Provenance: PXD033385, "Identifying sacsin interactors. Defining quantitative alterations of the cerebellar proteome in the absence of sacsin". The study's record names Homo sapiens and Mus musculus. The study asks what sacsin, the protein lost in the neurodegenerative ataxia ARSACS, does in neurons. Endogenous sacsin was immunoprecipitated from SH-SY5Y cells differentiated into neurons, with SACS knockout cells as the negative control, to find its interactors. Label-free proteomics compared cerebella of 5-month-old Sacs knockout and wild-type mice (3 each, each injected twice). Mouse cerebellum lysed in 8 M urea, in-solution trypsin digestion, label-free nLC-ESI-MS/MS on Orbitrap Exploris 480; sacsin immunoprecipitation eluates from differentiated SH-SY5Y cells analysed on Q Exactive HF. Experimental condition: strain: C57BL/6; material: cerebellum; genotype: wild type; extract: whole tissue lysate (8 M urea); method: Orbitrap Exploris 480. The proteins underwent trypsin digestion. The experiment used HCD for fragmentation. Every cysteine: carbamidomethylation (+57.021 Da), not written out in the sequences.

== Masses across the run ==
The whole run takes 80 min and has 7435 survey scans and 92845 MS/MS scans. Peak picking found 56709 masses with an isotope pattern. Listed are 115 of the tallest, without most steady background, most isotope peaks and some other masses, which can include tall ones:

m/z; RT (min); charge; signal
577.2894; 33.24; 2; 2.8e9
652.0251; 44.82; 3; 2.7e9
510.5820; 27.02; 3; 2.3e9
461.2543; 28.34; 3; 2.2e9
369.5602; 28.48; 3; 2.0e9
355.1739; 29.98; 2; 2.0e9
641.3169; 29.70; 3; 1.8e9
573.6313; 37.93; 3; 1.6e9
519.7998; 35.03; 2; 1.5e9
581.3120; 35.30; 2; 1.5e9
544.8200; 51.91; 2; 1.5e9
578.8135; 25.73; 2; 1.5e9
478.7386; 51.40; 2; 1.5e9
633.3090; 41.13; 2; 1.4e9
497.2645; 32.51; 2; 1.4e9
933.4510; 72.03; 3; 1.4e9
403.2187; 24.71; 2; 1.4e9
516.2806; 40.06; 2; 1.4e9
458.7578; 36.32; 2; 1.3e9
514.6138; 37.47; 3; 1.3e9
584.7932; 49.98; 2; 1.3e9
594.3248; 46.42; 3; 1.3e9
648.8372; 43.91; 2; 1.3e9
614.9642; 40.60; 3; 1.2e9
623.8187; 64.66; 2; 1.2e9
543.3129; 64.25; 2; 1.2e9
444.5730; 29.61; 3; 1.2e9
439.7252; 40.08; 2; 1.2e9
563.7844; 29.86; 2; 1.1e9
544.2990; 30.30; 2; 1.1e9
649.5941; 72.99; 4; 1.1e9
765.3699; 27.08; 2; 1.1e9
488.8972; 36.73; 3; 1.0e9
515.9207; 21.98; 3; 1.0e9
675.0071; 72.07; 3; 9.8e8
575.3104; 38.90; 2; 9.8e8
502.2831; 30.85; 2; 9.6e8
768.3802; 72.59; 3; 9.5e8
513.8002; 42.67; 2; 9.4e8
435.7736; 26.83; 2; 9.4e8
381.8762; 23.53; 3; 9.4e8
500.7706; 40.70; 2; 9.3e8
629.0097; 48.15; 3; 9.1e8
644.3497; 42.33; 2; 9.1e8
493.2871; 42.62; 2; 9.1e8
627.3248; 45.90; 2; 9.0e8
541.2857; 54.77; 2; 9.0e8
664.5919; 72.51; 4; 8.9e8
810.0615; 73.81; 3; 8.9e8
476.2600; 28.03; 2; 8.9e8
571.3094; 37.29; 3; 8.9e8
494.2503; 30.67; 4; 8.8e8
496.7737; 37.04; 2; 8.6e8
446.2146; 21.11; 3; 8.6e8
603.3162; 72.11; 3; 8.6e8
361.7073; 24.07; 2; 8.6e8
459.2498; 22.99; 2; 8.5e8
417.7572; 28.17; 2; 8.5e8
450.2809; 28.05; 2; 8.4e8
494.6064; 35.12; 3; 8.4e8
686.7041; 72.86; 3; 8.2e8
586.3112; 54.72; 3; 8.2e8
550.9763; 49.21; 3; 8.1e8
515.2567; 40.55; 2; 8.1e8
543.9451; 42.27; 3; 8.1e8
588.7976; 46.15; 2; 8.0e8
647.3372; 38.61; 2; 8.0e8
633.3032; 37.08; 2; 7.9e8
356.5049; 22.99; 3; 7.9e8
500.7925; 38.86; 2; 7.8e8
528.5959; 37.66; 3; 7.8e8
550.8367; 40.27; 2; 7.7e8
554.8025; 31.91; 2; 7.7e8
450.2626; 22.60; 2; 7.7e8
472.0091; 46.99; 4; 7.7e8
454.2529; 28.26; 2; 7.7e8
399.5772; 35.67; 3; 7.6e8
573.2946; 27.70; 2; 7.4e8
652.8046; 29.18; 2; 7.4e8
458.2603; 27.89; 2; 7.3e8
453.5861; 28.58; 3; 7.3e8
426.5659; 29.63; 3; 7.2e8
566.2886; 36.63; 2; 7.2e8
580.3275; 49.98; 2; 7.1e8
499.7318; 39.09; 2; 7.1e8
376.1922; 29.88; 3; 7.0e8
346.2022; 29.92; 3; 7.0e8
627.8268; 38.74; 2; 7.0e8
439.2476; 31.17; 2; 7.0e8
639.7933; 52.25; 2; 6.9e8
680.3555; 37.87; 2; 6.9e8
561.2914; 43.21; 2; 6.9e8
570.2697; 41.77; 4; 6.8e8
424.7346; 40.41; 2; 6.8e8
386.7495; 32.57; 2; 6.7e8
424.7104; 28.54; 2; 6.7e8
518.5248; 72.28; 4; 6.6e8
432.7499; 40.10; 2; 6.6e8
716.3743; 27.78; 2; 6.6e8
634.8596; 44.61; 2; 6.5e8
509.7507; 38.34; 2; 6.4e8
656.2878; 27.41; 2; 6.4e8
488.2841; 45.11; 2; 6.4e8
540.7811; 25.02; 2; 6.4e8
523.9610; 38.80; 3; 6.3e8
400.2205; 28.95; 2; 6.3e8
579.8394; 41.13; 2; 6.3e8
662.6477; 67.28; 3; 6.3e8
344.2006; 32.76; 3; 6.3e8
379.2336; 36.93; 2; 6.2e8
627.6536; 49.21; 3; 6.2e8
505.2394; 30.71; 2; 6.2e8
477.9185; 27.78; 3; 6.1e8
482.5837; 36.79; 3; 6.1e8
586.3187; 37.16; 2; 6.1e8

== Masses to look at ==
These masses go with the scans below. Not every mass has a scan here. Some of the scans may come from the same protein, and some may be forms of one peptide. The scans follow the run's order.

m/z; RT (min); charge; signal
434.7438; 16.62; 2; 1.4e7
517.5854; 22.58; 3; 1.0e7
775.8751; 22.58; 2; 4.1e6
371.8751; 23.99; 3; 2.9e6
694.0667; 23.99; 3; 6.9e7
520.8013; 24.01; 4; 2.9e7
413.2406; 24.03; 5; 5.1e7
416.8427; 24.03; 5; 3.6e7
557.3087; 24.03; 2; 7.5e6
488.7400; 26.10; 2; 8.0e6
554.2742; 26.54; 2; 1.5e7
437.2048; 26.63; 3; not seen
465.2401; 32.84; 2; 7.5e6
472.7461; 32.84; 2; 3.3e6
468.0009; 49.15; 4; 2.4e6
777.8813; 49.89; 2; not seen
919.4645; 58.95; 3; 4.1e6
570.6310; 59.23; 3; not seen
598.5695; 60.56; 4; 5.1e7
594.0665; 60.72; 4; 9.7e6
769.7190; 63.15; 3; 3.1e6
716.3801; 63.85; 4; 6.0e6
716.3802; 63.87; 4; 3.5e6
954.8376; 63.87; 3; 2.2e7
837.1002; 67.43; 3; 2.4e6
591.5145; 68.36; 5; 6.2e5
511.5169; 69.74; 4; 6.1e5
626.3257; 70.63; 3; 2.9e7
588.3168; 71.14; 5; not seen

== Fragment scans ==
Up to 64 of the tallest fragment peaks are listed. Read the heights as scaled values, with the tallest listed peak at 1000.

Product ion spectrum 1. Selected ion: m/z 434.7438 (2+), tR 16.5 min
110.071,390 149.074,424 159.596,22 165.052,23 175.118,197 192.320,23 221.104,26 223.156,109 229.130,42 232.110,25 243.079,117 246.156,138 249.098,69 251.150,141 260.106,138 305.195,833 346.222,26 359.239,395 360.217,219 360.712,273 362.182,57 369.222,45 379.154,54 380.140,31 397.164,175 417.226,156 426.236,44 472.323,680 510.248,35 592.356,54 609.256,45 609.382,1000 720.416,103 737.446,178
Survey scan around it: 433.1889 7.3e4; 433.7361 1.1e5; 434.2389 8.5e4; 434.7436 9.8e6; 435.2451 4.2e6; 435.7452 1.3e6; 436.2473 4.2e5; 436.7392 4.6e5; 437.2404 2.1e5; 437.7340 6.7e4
Annotated peaks: 175.118: y1, 246.156: y2, 359.239: y3, 472.323: y4, 609.382: y5, 305.195: y5(2+), 737.446: y6, 369.222: y6(2+), 260.106: b2, 397.164: b3, 510.248: b4, 229.130: y2-NH3, 592.356: y5-NH3, 720.416: y6-NH3, 360.712: y6-NH3(2+), 243.079: b2-NH3, 379.154: b3-H2O, 380.140: b3-NH3, 232.110: a2, 223.156: int(HL-CO), 251.150: int(HL), 110.071: imm(H)
Possible peptides:
1) MQHLIAR	firm
From: Pyruvate kinase PKM (Pkm, P52480)

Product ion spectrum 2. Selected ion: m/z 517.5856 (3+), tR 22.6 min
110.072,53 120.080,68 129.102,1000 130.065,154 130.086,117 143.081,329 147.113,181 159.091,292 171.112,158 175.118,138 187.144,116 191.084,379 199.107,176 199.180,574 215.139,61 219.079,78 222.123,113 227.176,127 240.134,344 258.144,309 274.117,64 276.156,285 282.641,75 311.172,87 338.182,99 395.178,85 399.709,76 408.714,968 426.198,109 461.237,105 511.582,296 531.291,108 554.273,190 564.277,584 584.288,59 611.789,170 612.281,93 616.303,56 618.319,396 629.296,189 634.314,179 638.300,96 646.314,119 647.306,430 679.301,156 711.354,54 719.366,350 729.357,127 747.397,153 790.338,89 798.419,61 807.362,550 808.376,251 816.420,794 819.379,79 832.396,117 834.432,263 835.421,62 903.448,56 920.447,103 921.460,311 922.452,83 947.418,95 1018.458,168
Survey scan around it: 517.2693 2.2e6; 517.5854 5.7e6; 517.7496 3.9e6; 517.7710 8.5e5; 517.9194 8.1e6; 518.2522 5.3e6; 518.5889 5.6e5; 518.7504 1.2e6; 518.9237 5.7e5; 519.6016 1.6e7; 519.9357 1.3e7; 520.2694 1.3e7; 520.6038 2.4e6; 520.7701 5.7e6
Annotated peaks: 147.113: y1, 276.156: y2, 634.314: y5, 747.397: y6, 834.432: y7, 921.460: y8, 461.237: y8(2+), 554.273: y9(2+), 611.789: y10(2+), 647.306: y11(2+), 711.354: y12(2+), 258.144: b2, 638.300: b11(2+), 129.102: y1-H2O, 130.086: y1-NH3, 616.303: y5-H2O, 816.420: y7-H2O, 408.714: y7-H2O(2+), 903.448: y8-H2O, 240.134: b2-H2O, 311.172: b3-H2O, 426.198: b4-H2O, 612.281: b5-H2O, 629.296: b11-H2O(2+), 511.582: precursor-H2O(3+), 274.117: int(WS), 159.091: imm(W)
Possible peptides:
1) EKADWSSLSRDEK	firm
From: Cytochrome c oxidase subunit 4 isoform 1, mitochondrial (Cox4i1, P19783)

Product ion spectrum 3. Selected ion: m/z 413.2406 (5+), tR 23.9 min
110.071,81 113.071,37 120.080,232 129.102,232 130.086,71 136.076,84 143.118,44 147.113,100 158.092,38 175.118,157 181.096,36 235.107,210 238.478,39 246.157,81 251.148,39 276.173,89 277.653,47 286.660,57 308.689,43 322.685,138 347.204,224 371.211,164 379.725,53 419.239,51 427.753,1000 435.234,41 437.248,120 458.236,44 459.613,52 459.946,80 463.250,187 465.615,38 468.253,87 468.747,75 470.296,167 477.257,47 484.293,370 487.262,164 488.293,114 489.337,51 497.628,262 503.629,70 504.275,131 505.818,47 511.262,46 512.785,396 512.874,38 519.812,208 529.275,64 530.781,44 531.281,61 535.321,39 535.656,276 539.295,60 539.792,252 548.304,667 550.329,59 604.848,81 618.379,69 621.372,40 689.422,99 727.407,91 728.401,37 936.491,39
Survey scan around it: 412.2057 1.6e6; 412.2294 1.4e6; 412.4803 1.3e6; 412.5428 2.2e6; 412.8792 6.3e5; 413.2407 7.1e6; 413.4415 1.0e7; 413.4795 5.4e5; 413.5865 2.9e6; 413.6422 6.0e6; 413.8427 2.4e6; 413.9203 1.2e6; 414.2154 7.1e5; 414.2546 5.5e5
Annotated peaks: none
Possible peptides: no peptide assigned

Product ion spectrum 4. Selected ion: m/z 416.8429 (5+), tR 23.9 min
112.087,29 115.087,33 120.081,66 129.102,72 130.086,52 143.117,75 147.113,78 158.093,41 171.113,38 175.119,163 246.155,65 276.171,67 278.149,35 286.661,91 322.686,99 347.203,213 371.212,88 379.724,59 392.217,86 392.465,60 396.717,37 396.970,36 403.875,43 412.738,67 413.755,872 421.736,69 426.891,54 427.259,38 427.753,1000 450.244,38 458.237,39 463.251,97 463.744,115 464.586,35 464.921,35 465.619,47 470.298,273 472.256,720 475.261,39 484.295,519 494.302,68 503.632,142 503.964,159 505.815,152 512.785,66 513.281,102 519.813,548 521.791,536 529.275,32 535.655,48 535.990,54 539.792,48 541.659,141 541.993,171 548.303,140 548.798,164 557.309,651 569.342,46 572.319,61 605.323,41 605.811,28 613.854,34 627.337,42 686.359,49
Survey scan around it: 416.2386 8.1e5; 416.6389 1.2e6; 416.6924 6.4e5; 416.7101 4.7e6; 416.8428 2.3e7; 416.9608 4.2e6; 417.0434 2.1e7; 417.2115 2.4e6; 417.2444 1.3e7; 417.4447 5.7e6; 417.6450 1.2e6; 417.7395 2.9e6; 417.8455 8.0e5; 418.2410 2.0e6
Annotated peaks: 175.119: y1, 246.155: y2, 347.203: y3, 475.261: y4, 572.319: y5, 286.661: y5(2+), 686.359: y6, 421.736: y7(2+), 472.256: y8(2+), 521.791: y9(2+), 557.309: y10(2+), 613.854: y11(2+), 322.686: b5(2+), 371.212: b6(2+), 427.753: b7(2+), 484.295: b8(2+), 519.813: b9(2+), 569.342: b10(2+), 465.619: b12(3+), 503.632: b13(3+), 158.093: y1-NH3, 458.237: y4-NH3, 278.149: y5-NH3(2+), 463.251: y8-H2O(2+), 463.744: y8-NH3(2+), 512.785: y9-H2O(2+), 513.281: y9-NH3(2+), 548.303: y10-H2O(2+), 548.798: y10-NH3(2+), 627.337: b5-NH3, 143.117: int(AV-CO), 171.113: int(AV), 112.087: imm(R-NH3), 503.964: b13(3+) M+1
Possible peptides:
1) YRPRAPIIAVTRNPQTAR	firm
From: Pyruvate kinase PKM (Pkm, P52480)

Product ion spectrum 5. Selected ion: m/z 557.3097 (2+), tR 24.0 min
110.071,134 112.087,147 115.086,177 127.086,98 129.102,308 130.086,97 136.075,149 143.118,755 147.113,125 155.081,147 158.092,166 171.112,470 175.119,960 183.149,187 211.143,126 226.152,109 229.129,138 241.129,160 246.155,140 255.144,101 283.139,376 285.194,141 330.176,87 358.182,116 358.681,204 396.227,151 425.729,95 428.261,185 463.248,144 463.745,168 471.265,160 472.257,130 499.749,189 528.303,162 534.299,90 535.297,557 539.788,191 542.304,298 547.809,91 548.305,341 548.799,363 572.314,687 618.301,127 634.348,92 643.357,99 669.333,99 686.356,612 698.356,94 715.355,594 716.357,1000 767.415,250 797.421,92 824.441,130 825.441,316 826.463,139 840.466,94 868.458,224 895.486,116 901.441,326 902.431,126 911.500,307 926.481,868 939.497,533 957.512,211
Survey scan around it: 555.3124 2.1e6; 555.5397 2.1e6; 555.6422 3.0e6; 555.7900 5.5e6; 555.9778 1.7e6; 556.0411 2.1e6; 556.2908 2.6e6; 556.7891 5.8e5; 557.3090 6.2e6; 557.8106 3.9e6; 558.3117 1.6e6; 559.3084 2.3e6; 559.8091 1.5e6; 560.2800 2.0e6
Relative to scan 4, the neutral mass is about 966.57 Da lighter. The two peak together, so the shorter may have broken off the longer in the ion source. Recurring here: that scan's y1, y2, y5, y6 and y8(2+).
Annotated peaks: 175.119: y1, 246.155: y2, 572.314: y5, 686.356: y6, 472.257: y8(2+), 171.112: b2, 428.261: b4, 542.304: b5, 767.415: b7, 868.458: b8, 939.497: b9, 158.092: y1-NH3, 229.129: y2-NH3, 330.176: y3-NH3, 669.333: y6-NH3, 824.441: y7-H2O, 926.481: y8-NH3, 463.248: y8-H2O(2+), 463.745: y8-NH3(2+), 425.729: b8-H2O(2+), 143.118: a2, 840.466: a8, 911.500: a9, 548.305: precursor-H2O(2+), 548.799: precursor-NH3(2+), 471.265: int(VTRN), 112.087: imm(R-NH3)
Possible peptides:
1) AVTRNPQTAR	firm
From: Pyruvate kinase PKM (Pkm, P52480)

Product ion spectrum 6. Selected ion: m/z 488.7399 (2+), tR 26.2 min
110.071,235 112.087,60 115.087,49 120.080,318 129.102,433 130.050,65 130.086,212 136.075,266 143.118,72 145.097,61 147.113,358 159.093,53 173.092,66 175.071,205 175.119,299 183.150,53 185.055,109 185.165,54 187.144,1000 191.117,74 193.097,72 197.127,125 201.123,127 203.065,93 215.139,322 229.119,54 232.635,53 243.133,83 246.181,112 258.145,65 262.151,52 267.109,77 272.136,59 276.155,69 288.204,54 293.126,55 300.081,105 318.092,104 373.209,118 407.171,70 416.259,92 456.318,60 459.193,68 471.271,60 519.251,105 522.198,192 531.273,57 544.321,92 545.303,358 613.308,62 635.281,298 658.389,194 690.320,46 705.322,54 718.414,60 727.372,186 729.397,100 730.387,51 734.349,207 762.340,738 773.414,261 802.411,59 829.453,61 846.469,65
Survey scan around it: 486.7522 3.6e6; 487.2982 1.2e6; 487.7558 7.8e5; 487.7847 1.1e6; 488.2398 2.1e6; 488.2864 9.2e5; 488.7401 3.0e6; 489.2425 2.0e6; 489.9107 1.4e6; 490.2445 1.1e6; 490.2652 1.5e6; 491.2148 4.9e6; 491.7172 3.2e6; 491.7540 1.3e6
Annotated peaks: 147.113: y1, 276.155: y2, 519.251: y4, 705.322: y6, 762.340: y7, 215.139: b2, 129.102: y1-H2O, 130.086: y1-NH3, 258.145: y2-H2O, 197.127: b2-H2O, 187.144: a2, 159.093: imm(W)
Possible peptides:
1) TLGGEGWEK	firm
From: FAD synthase (Flad1, Q8R123)

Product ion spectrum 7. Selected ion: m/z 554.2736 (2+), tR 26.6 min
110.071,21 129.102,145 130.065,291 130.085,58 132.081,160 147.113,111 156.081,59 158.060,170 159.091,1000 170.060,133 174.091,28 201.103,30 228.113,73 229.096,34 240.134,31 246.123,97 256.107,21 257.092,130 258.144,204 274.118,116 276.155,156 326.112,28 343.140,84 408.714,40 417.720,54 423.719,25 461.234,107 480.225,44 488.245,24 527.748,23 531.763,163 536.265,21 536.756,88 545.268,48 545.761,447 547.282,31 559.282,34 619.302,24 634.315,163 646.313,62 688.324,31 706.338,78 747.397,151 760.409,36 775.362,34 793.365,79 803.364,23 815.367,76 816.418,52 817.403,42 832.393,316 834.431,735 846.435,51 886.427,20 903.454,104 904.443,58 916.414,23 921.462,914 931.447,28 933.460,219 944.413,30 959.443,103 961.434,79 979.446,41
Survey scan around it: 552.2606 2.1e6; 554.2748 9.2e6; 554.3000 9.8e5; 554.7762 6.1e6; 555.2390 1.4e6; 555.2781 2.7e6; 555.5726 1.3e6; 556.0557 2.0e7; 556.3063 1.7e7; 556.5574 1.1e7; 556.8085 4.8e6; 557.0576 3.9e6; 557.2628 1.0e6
Compared with scan 2, this peptide measures about 443.20 Da lighter. The peaks in common include that scan's y1, y2, y5, y6, y7, y8 and y8(2+).
Annotated peaks: 147.113: y1, 276.155: y2, 547.282: y4, 634.315: y5, 747.397: y6, 834.431: y7, 417.720: y7(2+), 921.462: y8, 461.234: y8(2+), 274.118: b2, 832.393: b7, 961.434: b8, 129.102: y1-H2O, 130.085: y1-NH3, 258.144: y2-H2O, 816.418: y7-H2O, 817.403: y7-NH3, 408.714: y7-H2O(2+), 903.454: y8-H2O, 904.443: y8-NH3, 256.107: b2-H2O, 343.140: b3-H2O, 815.367: b7-NH3, 944.413: b8-NH3, 246.123: a2, 545.268: precursor-H2O(2+), 545.761: precursor-NH3(2+), 159.091: imm(W)
Possible peptides:
1) WSSLSRDEK	firm
From: Cytochrome c oxidase subunit 4 isoform 1, mitochondrial (Cox4i1, P19783)

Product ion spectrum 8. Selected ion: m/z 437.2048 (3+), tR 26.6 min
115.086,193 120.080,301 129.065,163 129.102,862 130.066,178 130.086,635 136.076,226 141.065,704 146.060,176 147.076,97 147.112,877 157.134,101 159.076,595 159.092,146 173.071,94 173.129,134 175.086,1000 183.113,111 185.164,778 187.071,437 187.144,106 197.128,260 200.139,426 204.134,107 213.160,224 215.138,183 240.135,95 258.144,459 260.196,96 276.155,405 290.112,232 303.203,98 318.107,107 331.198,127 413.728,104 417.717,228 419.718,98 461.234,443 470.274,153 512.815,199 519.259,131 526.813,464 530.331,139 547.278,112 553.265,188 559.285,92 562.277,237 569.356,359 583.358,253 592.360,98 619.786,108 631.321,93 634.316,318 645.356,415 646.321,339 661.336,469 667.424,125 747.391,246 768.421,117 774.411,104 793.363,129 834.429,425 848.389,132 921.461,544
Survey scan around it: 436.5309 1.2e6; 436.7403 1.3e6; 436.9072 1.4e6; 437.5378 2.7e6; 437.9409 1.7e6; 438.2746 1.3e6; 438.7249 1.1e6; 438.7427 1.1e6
Compared with scan 7, the neutral mass is about 202.06 Da heavier. Recurring here: scan 7's y2, y4, y5, y6, y7, y7(2+), y8 and y8(2+).
Annotated peaks: 147.112: y1, 276.155: y2, 547.278: y4, 634.316: y5, 747.391: y6, 834.429: y7, 417.717: y7(2+), 921.461: y8, 461.234: y8(2+), 562.277: y9(2+), 619.786: y10(2+), 187.071: b2, 129.102: y1-H2O, 130.086: y1-NH3, 258.144: y2-H2O, 130.066: y2-NH3(2+), 553.265: y9-H2O(2+), 159.076: a2, 159.092: imm(W)
Possible peptides:
1) ADW[Oxidation]SSLSRDEK	good
From: Cytochrome c oxidase subunit 4 isoform 1, mitochondrial (Cox4i1, P19783)

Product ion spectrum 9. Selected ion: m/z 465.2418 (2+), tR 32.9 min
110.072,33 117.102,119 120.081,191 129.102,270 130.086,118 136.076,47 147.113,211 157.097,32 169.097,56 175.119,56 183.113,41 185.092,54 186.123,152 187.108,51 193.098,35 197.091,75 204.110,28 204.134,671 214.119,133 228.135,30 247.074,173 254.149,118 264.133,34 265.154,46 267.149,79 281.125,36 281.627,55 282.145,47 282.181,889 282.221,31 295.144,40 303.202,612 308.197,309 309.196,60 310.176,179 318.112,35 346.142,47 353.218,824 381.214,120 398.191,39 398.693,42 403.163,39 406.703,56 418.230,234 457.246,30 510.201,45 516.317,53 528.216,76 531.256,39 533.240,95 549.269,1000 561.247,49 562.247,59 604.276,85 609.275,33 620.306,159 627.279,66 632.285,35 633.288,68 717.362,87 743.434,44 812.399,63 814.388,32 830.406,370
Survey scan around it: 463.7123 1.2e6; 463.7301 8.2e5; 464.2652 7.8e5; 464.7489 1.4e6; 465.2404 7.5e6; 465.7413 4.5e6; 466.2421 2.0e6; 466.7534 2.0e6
Annotated peaks: 147.113: y1, 204.134: y2, 303.202: y3, 418.230: y4, 549.269: y5, 620.306: y6, 830.406: y8, 197.091: b2, 310.176: b3, 381.214: b4, 627.279: b6, 129.102: y1-H2O, 130.086: y1-NH3, 186.123: y2-H2O, 187.108: y2-NH3, 531.256: y5-H2O, 812.399: y8-H2O, 406.703: y8-H2O(2+), 609.275: b6-H2O, 169.097: a2, 282.181: a3, 353.218: a4, 157.097: int(VG), 247.074: int(MD), 282.145: int(N[Ammonia-loss]LA), 318.112: int(AMD), 346.142: int(MDV), 403.163: int(MDVG)
Possible peptides:
1) VN[Ammonia-loss]LAMDVGK	speculative
From: Pyruvate kinase PKM (Pkm, P52480), if the peptide is right

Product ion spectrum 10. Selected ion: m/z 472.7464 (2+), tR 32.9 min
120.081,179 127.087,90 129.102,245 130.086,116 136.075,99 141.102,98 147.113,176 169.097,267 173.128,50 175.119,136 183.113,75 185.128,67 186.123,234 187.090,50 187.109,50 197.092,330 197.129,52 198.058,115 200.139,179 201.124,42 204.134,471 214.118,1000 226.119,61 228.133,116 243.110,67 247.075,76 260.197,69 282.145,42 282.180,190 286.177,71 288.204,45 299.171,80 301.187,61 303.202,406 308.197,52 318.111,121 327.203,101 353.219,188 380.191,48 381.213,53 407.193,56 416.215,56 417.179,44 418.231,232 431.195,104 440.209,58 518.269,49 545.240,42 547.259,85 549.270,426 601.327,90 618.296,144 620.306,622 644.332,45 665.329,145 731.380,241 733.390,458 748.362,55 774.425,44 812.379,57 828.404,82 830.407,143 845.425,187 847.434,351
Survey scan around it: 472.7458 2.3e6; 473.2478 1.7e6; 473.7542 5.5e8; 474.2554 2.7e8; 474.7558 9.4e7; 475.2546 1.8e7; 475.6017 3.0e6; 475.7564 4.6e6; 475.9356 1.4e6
Annotated peaks: 147.113: y1, 204.134: y2, 303.202: y3, 547.259: y5, 618.296: y6, 731.380: y7, 845.425: y8, 214.118: b2, 327.203: b3, 129.102: y1-H2O, 130.086: y1-NH3, 187.109: y2-NH3, 286.177: y3-NH3, 828.404: y8-NH3, 197.092: b2-NH3, 381.213: b4-NH3, 186.123: a2, 299.171: int(NLA)
Possible peptides:
1) VNLAM[Oxidation]D[Dehydrated]VGK	good
From: Pyruvate kinase PKM (Pkm, P52480)

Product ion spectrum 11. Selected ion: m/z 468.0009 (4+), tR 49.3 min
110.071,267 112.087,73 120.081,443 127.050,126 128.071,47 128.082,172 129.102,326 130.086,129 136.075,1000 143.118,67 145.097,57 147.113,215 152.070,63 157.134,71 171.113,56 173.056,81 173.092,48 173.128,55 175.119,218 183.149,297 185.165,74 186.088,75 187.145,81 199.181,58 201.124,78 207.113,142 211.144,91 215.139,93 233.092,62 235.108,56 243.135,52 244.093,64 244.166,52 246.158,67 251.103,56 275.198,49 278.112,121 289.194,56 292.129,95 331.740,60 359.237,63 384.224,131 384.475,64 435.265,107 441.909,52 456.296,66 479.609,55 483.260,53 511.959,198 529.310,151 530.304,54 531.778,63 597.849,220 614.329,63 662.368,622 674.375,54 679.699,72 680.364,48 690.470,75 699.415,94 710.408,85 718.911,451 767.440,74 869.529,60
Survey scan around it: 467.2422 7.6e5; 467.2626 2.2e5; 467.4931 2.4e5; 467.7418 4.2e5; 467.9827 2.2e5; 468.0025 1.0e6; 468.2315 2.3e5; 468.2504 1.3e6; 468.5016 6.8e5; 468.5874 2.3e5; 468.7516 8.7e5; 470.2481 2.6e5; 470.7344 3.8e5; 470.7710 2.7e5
Relative to scan 1, the neutral mass is about 1000.50 Da heavier. Recurring here: that scan's y1, y2 and y3.
Annotated peaks: 175.119: y1, 246.158: y2, 359.237: y3, 597.849: y10(2+), 662.368: y11(2+), 441.909: y11(3+), 718.911: y12(2+), 479.609: y12(3+), 767.440: y13(2+), 511.959: y13(3+), 384.224: y13(4+), 173.056: b2, 710.408: y12-NH3(2+), 143.118: int(AV-CO), 171.113: int(AV), 183.149: int(PL-CO), 211.144: int(PL), 215.139: int(LE-CO), 243.135: int(LE), 110.071: imm(H), 112.087: imm(R-NH3), 136.075: imm(Y), 384.475: y13(4+) M+1
Possible peptides:
1) GDYPLEAVRMQHLIAR	firm
From: Pyruvate kinase PKM (Pkm, P52480)

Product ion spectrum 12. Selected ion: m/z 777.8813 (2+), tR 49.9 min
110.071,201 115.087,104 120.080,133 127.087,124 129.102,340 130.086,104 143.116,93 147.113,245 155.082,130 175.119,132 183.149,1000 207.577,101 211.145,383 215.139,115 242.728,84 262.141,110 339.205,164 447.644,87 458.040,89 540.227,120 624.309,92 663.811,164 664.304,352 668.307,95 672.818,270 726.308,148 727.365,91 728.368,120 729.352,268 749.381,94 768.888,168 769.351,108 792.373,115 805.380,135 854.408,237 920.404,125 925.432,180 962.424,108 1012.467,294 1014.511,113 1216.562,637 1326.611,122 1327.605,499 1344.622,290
Annotated peaks: 147.113: y1, 262.141: y2, 540.227: y4, 726.308: y5, 854.408: y6, 925.432: y7, 1012.467: y8, 1216.562: y10, 1344.622: y11, 672.818: y11(2+), 729.352: y12(2+), 211.145: b2, 339.205: b3, 129.102: y1-H2O, 130.086: y1-NH3, 1326.611: y11-H2O, 1327.605: y11-NH3, 663.811: y11-H2O(2+), 664.304: y11-NH3(2+), 183.149: a2, 768.888: precursor-H2O(2+), 120.080: imm(F)
Possible peptides:
1) PIQGFSAKWDYDK	firm
From: Cytochrome c oxidase subunit 4 isoform 1, mitochondrial (Cox4i1, P19783)

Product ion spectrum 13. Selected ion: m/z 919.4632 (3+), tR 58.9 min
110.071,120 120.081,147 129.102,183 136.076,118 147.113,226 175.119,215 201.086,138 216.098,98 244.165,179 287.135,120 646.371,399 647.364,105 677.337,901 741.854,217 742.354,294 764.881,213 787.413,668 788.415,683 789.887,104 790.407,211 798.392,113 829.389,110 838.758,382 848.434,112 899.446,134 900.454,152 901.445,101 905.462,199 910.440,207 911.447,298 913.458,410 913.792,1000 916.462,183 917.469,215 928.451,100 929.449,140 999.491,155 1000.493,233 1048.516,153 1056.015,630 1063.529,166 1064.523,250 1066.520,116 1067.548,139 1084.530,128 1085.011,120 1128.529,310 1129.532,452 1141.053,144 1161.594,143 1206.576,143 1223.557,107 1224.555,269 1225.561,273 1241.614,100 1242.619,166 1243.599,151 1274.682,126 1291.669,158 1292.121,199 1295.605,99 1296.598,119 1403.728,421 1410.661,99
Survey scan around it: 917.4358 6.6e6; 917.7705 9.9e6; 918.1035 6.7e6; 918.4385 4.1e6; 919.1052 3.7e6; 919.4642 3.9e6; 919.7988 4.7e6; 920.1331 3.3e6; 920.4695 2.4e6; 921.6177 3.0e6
Annotated peaks: 175.119: y1, 646.371: y6, 848.434: y8, 1048.516: y10, 1161.594: y11, 1274.682: y12, 1403.728: y13, 911.447: y16(2+), 1067.548: y19(2+), 838.758: y22(3+), 677.337: b11(2+), 741.854: b12(2+), 798.392: b13(2+), 1056.015: b18(2+), 1084.530: b19(2+), 1141.053: b20(2+), 1206.576: b21(2+), 901.445: y9-H2O, 917.469: b8-H2O, 789.887: b13-NH3(2+), 910.440: b15-H2O(2+), 913.458: precursor-H2O(3+), 913.792: precursor-NH3(3+), 201.086: int(EA), 110.071: imm(H), 120.081: imm(F), 742.354: b12(2+) M+1
Possible peptides:
1) IENHEGVRRFDEILEASDGIMVAR	firm
From: Pyruvate kinase PKM (Pkm, P52480)

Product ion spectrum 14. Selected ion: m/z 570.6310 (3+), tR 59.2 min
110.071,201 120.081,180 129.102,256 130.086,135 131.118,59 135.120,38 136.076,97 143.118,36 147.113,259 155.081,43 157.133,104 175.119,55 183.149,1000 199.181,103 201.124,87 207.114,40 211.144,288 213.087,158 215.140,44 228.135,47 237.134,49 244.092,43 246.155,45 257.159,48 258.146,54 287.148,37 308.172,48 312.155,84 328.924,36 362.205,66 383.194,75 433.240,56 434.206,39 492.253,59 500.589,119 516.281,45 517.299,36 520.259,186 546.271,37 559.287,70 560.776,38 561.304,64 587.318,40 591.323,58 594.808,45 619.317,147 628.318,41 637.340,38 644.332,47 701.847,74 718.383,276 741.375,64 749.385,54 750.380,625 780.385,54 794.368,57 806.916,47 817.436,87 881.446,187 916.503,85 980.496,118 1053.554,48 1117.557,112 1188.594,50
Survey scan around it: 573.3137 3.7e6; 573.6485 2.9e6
Annotated peaks: 147.113: y1, 362.205: y3, 433.240: y4, 780.385: y7, 881.446: y8, 980.496: y9, 1117.557: y10, 559.287: y10(2+), 1188.594: y11, 594.808: y11(2+), 644.332: y12(2+), 701.847: y13(2+), 750.380: y14(2+), 500.589: y14(3+), 806.916: y15(2+), 211.144: b2, 129.102: y1-H2O, 130.086: y1-NH3, 257.159: y2-H2O, 258.146: y2-NH3, 308.172: y6-H2O(2+), 817.436: y8-CH4SO, 916.503: y9-CH4SO, 718.383: y14-CH4SO(2+), 741.375: y14-H2O(2+), 183.149: a2, 201.124: int(VT), 213.087: int(PD), 237.134: int(HV), 312.155: int(PDV), 383.194: int(PDVA), 619.317: int(PDVAHV), 110.071: imm(H)
Possible peptides:
1) PLPDVAHVTM[Oxidation]LSASQK	firm
From: Cytochrome c oxidase subunit 4 isoform 1, mitochondrial (Cox4i1, P19783)

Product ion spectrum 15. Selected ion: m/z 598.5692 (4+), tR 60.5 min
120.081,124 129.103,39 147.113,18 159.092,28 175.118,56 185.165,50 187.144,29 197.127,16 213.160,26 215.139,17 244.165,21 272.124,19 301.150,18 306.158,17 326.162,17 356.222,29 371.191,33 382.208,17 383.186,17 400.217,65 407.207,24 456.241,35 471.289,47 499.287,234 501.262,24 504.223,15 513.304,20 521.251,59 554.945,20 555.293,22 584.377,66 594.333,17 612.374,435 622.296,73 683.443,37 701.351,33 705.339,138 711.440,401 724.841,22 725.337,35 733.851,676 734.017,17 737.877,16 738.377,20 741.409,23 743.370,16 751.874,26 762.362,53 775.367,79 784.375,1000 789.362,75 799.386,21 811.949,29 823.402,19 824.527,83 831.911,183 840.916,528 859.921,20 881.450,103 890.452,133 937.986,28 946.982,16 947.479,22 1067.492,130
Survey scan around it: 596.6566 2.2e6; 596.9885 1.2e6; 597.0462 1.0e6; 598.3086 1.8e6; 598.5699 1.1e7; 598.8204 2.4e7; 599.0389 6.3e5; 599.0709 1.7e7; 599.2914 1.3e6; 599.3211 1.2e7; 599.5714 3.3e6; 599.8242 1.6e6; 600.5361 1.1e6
Annotated peaks: 175.118: y1, 306.158: y2, 407.207: y3, 521.251: y4, 622.296: y5, 1067.492: y10, 705.339: y12(2+), 733.851: y13(2+), 784.375: y14(2+), 840.916: y15(2+), 890.452: y16(2+), 946.982: y17(2+), 301.150: b3, 400.217: b4, 499.287: b5, 612.374: b6, 711.440: b7, 356.222: b7(2+), 824.527: b8, 811.949: b16(2+), 504.223: y4-NH3, 724.841: y13-H2O(2+), 725.337: y13-NH3(2+), 775.367: y14-H2O(2+), 831.911: y15-H2O(2+), 881.450: y16-H2O(2+), 937.986: y17-H2O(2+), 382.208: b4-H2O, 383.186: b4-NH3, 471.289: a5, 584.377: a6, 683.443: a7, 185.165: int(VI-CO), 187.144: int(LT-CO), 197.127: int(LT-H2O), 213.160: int(VI), 215.139: int(LT), 272.124: int(GDV), 371.191: int(GDVV), 120.081: imm(F), 159.092: imm(W), 947.479: y17(2+) M+1
Possible peptides:
1) KGDVVIVLTGWRPGSGFTNTMR	firm
From: Pyruvate kinase PKM (Pkm, P52480)

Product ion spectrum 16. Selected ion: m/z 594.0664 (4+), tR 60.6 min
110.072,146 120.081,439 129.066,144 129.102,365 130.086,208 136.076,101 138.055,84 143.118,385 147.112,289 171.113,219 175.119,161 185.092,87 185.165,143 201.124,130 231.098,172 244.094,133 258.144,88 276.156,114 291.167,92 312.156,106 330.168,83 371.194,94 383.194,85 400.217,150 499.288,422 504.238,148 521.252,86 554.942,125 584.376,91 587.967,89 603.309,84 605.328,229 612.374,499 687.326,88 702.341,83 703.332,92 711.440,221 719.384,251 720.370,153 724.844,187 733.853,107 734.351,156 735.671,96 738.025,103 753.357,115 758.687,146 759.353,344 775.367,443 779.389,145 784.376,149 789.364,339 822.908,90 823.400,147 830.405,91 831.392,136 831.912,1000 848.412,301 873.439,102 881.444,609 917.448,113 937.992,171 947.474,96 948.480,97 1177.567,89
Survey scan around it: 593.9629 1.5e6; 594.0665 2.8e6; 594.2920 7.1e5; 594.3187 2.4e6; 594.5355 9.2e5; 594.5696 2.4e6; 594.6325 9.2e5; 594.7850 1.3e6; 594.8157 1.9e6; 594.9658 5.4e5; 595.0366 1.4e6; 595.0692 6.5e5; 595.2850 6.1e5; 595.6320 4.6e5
Annotated peaks: none
Possible peptides: no reliable match

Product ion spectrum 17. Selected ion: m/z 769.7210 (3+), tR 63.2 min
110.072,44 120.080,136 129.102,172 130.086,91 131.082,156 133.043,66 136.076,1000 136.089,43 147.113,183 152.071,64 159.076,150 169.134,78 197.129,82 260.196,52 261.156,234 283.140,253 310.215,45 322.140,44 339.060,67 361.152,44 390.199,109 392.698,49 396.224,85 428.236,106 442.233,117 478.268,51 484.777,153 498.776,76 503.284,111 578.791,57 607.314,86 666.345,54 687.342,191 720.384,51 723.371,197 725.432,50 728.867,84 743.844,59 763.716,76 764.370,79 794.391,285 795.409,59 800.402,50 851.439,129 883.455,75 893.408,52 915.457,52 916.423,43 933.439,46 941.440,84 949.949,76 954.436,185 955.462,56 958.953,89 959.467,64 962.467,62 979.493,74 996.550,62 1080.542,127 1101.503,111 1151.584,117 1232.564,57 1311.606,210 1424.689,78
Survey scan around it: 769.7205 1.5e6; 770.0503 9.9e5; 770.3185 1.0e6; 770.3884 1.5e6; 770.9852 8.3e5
Annotated peaks: 147.113: y1, 260.196: y2, 478.268: y4, 607.314: y5, 720.384: y6, 851.439: y7, 979.493: y8, 1080.542: y9, 1151.584: y10, 1311.606: y11, 1424.689: y12, 687.342: b6, 392.698: b7(2+), 883.455: b8, 442.233: b8(2+), 996.550: b9, 498.776: b9(2+), 578.791: b10(2+), 728.867: b13(2+), 794.391: b14(2+), 915.457: b16(2+), 958.953: b17(2+), 129.102: y1-H2O, 130.086: y1-NH3, 962.467: y8-NH3, 949.949: b17-H2O(2+), 133.043: a1, 763.716: precursor-H2O(3+), 310.215: int(PVI), 361.152: int(TQM)
Possible peptides:
1) CNRAGKPVICATQMLESMIK	firm
From: Pyruvate kinase PKM (Pkm, P52480)

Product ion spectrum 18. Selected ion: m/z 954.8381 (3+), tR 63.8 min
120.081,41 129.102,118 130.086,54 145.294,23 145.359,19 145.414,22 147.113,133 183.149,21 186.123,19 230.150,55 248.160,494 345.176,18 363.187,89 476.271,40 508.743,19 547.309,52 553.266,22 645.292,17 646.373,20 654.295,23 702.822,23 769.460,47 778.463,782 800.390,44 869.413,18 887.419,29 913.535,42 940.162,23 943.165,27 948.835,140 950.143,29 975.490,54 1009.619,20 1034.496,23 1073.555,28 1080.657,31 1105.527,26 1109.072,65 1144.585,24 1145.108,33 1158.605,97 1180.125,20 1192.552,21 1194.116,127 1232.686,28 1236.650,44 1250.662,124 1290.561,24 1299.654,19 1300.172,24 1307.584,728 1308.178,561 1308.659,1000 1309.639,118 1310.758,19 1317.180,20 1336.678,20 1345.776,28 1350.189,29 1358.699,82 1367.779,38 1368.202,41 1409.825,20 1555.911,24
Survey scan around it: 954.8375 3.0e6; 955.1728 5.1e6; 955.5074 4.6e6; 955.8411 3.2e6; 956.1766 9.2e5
Annotated peaks: 147.113: y1, 248.160: y2, 363.187: y3, 476.271: y4, 547.309: y5, 646.373: y6, 913.535: y9, 1232.686: y11, 1345.776: y12, 1555.911: y14, 778.463: y14(2+), 800.390: b7, 887.419: b8, 1034.496: b9, 1105.527: b10, 553.266: b10(2+), 1192.552: b11, 1307.584: b12, 654.295: b12(2+), 702.822: b13(2+), 975.490: b17(2+), 1073.555: b19(2+), 1109.072: b20(2+), 1158.605: b21(2+), 1194.116: b22(2+), 1250.662: b23(2+), 1308.178: b24(2+), 1358.699: b25(2+), 129.102: y1-H2O, 130.086: y1-NH3, 230.150: y2-H2O, 345.176: y3-H2O, 769.460: y14-H2O(2+), 869.413: b8-H2O, 508.743: b9-H2O(2+), 1290.561: b12-NH3, 645.292: b12-H2O(2+), 1299.654: b24-NH3(2+), 1350.189: b25-NH3(2+), 186.123: a2, 948.835: precursor-H2O(3+), 120.081: imm(F)
Possible peptides:
1) NVREATESFASDPILYRPVAVALDTK	firm
From: Pyruvate kinase PKM (Pkm, P52480)

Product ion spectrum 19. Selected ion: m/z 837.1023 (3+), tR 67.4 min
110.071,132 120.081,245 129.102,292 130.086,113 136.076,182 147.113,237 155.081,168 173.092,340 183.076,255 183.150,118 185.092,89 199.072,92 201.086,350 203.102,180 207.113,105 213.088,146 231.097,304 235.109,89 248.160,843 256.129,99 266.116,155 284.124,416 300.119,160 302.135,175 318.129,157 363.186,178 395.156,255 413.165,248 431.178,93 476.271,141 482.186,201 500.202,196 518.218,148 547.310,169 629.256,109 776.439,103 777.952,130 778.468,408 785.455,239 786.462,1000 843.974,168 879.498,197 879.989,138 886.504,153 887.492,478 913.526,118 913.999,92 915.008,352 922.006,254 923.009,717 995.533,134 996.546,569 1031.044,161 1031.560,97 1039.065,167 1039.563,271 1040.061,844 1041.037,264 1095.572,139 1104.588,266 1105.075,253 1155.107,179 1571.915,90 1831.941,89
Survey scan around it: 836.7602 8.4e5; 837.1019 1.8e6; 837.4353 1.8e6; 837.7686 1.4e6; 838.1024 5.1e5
Annotated peaks: 147.113: y1, 248.160: y2, 363.186: y3, 476.271: y4, 547.310: y5, 1571.915: y14, 786.462: y14(2+), 843.974: y15(2+), 887.492: y16(2+), 923.009: y17(2+), 996.546: y18(2+), 1040.061: y19(2+), 1104.588: y20(2+), 1155.107: y21(2+), 201.086: b2, 302.135: b3, 431.178: b4, 129.102: y1-H2O, 130.086: y1-NH3, 777.952: y14-NH3(2+), 913.999: y17-H2O(2+), 1095.572: y20-H2O(2+), 183.076: b2-H2O, 284.124: b3-H2O, 413.165: b4-H2O, 500.202: b5-H2O, 173.092: a2, 203.102: int(TE-CO), 207.113: int(SF-CO), 213.088: int(TE-H2O), 231.097: int(TE), 235.109: int(SF), 300.119: int(TES-H2O), 318.129: int(TES), 120.081: imm(F), 136.076: imm(Y)
Possible peptides:
1) EATESFASDP[Oxidation]ILYRPVAVALDTK	speculative
From: Pyruvate kinase PKM (Pkm, P52480), if the peptide is right

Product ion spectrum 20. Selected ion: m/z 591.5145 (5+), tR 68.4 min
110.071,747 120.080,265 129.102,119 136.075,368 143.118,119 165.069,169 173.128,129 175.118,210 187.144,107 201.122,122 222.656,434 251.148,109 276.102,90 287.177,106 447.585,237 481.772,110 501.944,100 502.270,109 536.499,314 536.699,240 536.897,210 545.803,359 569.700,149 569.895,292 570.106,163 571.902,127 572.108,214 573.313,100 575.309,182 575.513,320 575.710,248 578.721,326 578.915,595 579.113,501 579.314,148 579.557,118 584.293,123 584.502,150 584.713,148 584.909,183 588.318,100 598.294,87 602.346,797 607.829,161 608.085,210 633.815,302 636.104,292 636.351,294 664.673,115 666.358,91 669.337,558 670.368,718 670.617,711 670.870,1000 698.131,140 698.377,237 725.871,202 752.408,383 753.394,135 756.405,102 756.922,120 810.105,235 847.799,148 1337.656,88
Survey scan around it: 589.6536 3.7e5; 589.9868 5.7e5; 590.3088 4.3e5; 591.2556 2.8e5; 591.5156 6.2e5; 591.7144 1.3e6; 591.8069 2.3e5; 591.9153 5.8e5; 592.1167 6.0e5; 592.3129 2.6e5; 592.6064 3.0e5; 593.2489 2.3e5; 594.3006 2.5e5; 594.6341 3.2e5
Annotated peaks: 175.118: y1, 222.656: y3(2+), 287.177: y4(2+), 481.772: y7(2+), 545.803: y8(2+), 602.346: y9(2+), 670.870: y10(2+), 447.585: y10(3+), 752.408: y11(2+), 501.944: y11(3+), 810.105: y20(3+), 847.799: y21(3+), 276.102: b2, 598.294: b10(2+), 633.815: b11(2+), 1337.656: b12, 669.337: b12(2+), 725.871: b13(2+), 584.293: b15(3+), 664.673: b17(3+), 251.148: int(HL), 110.071: imm(H), 120.080: imm(F), 136.075: imm(Y)
Possible peptides:
1) M[Oxidation]QHLIAREAEAAIYHLQLFEELRR	firm
From: Pyruvate kinase PKM (Pkm, P52480)

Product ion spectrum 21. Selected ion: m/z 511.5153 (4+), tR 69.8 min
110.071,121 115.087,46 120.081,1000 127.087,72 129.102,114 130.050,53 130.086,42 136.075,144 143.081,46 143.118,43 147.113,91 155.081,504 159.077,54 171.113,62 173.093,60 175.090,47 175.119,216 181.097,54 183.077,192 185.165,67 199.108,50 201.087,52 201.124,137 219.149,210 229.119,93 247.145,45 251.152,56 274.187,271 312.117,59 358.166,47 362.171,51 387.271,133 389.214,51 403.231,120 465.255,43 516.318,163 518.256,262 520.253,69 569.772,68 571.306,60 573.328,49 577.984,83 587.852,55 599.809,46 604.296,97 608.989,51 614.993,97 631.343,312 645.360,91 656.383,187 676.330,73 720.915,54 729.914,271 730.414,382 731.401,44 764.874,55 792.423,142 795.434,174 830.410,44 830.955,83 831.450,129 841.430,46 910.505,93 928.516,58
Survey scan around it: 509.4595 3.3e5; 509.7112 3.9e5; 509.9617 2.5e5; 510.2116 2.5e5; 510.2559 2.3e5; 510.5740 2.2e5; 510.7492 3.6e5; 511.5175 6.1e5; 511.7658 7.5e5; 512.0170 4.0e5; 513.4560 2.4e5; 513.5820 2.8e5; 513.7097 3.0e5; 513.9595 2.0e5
Annotated peaks: 175.119: y1, 274.187: y2, 387.271: y3, 516.318: y4, 645.360: y5, 792.423: y6, 587.852: y9(2+), 656.383: y10(2+), 729.914: y11(2+), 795.434: y12(2+), 830.955: y13(2+), 577.984: y14(3+), 614.993: y15(3+), 201.087: b2, 312.117: b3, 569.772: b10(2+), 720.915: y11-H2O(2+), 183.077: b2-H2O, 173.093: a2, 115.087: int(AA-CO), 143.081: int(AA), 110.071: imm(H), 120.081: imm(F), 730.414: y11(2+) M+1, 831.450: y13(2+) M+1
Possible peptides:
1) EAE[Dehydrated]AAMFHRLLFEELVR	fair
2) E[Dehydrated]AEAAMFHRLLFEELVR	speculative
Positional isomers that this scan does not fully resolve.
From: a variant or close relative of Pyruvate kinase PKM (Pkm, P52480)

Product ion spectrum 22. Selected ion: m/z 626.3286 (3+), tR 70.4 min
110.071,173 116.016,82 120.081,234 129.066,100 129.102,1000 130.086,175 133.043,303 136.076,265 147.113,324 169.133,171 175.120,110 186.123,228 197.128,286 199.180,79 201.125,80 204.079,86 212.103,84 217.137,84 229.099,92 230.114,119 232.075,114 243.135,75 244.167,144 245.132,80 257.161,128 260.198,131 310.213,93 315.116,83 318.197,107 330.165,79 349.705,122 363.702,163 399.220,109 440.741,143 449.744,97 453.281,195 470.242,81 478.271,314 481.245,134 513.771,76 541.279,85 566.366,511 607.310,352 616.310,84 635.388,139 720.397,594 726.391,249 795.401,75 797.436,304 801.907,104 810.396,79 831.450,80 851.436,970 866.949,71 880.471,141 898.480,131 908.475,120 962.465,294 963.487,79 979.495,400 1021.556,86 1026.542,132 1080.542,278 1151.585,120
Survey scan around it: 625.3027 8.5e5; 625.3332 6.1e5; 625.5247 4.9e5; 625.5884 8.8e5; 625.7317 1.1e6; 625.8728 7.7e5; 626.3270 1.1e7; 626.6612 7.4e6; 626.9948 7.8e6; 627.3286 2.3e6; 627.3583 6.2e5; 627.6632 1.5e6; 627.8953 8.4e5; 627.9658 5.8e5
Against scan 17, this peptide measures about 430.18 Da lighter. Recurring here: scan 17's y2, y4, y5, y6, y7, y8, y9 and y10. Moved by the same mass, divided by the ion's charge: that scan's b6 to 257.161 (b3 here), b8 to 453.281 (b5 here), b9 to 566.366 (b6 here), b10(2+) to 363.702 (b7(2+) here), b13(2+) to 513.771 (b10(2+) here).
Annotated peaks: 147.113: y1, 260.198: y2, 478.271: y4, 607.310: y5, 720.397: y6, 851.436: y7, 979.495: y8, 1080.542: y9, 1151.585: y10, 129.066: b2, 257.161: b3, 453.281: b5, 566.366: b6, 726.391: b7, 363.702: b7(2+), 797.436: b8, 399.220: b8(2+), 898.480: b9, 449.744: b9(2+), 1026.542: b10, 513.771: b10(2+), 129.102: y1-H2O, 130.086: y1-NH3, 962.465: y8-NH3, 481.245: y8-H2O(2+), 801.907: y14-H2O(2+), 120.081: b3-H2O(2+), 880.471: b9-H2O, 440.741: b9-H2O(2+), 169.133: int(PV-CO), 186.123: int(GK), 197.128: int(PV), 204.079: int(CA-CO), 212.103: int(TQ-H2O), 217.137: int(ML-CO), 230.114: int(TQ), 232.075: int(CA), 243.135: int(LE), 245.132: int(ML), 310.213: int(PVI), 330.165: int(LES), 470.242: int(PVIC), 541.279: int(PVICA), 133.043: imm(C(cam))
Possible peptides:
1) AGKPVICATQMLESMIK	firm
From: Pyruvate kinase PKM (Pkm, P52480)

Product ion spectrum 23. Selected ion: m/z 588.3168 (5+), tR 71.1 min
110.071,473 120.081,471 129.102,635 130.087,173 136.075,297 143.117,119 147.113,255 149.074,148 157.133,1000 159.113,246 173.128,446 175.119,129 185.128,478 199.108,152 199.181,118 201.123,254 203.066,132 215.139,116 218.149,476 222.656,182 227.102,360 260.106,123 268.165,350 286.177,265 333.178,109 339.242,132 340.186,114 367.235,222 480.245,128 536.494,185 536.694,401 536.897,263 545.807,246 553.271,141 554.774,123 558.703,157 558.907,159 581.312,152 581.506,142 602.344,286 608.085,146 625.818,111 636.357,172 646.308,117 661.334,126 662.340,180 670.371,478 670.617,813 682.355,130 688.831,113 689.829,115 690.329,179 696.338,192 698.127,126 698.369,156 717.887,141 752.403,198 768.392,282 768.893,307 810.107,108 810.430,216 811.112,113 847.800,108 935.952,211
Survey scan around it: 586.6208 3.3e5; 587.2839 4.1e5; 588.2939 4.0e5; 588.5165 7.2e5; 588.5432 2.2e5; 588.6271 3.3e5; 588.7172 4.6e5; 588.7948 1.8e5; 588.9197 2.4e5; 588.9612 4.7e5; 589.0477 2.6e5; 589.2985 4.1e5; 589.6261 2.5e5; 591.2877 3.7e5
Compared with scan 20, the neutral mass is about 15.99 Da lighter. Recurring here: that scan's y1, y3(2+), y8(2+), y9(2+), y11(2+), y20(3+) and y21(3+). Moved by the same mass, divided by the ion's charge: scan 20's b2 to 260.106, b11(2+) to 625.818, b12(2+) to 661.334, b13(2+) to 717.887.
Annotated peaks: 175.119: y1, 222.656: y3(2+), 545.807: y8(2+), 602.344: y9(2+), 752.403: y11(2+), 810.107: y20(3+), 847.800: y21(3+), 536.494: y22(5+), 260.106: b2, 625.818: b11(2+), 661.334: b12(2+), 717.887: b13(2+), 110.071: imm(H), 120.081: imm(F), 136.075: imm(Y), 536.694: y22(5+) M+1, 536.897: y22(5+) M+2
Possible peptides:
1) MQHLIAREAEAAIYHLQLFEELRR	good
From: Pyruvate kinase PKM (Pkm, P52480)

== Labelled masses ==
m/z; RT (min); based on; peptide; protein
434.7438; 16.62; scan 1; MQHLIAR; Pkm
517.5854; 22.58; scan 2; EKADWSSLSRDEK; Cox4i1
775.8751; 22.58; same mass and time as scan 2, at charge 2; EKADWSSLSRDEK; Cox4i1
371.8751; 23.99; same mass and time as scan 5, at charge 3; AVTRNPQTAR; Pkm
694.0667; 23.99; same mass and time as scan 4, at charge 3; YRPRAPIIAVTRNPQTAR; Pkm
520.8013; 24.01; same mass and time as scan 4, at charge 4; YRPRAPIIAVTRNPQTAR; Pkm
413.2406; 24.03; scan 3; unassigned; -
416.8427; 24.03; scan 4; YRPRAPIIAVTRNPQTAR; Pkm
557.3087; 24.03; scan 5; AVTRNPQTAR; Pkm
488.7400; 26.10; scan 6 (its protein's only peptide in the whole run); TLGGEGWEK; Flad1 (rests on one peptide)
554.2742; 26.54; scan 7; WSSLSRDEK; Cox4i1
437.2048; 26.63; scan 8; ADW[Oxidation]SSLSRDEK; Cox4i1
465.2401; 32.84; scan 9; VN[Ammonia-loss]LAMDVGK (only a guess); Pkm, if the peptide is right
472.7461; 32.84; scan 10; VNLAM[Oxidation]D[Dehydrated]VGK; Pkm
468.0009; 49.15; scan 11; GDYPLEAVRMQHLIAR; Pkm
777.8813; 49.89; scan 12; PIQGFSAKWDYDK; Cox4i1
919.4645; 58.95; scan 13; IENHEGVRRFDEILEASDGIMVAR; Pkm
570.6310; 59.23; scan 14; PLPDVAHVTM[Oxidation]LSASQK; Cox4i1
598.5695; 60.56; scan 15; KGDVVIVLTGWRPGSGFTNTMR; Pkm
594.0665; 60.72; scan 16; unassigned; -
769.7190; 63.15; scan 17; CNRAGKPVICATQMLESMIK; Pkm
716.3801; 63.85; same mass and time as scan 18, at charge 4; NVREATESFASDPILYRPVAVALDTK; Pkm
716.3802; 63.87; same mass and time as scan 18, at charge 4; NVREATESFASDPILYRPVAVALDTK; Pkm
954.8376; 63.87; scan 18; NVREATESFASDPILYRPVAVALDTK; Pkm
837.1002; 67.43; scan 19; EATESFASDP[Oxidation]ILYRPVAVALDTK (only a guess); Pkm, if the peptide is right
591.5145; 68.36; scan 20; M[Oxidation]QHLIAREAEAAIYHLQLFEELRR; Pkm
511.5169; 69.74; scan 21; EAE[Dehydrated]AAMFHRLLFEELVR (site uncertain); a variant or close relative of Pkm
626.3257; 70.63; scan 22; AGKPVICATQMLESMIK; Pkm
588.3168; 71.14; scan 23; MQHLIAREAEAAIYHLQLFEELRR; Pkm

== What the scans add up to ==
- Scans 1, 4, 5, 10, 11, 13, 15, 17, 18, 20, 21, 22 and 23: 12 peptides of Pyruvate kinase PKM (Pkm, P52480) or of its close relatives. Scans 9 and 19 may belong here too.
- Scans 2, 7, 8, 12 and 14: 5 peptides of Cytochrome c oxidase subunit 4 isoform 1, mitochondrial (Cox4i1, P19783). These scans cover residues 45-60, 66-78 and 152-164 of its 169 residues.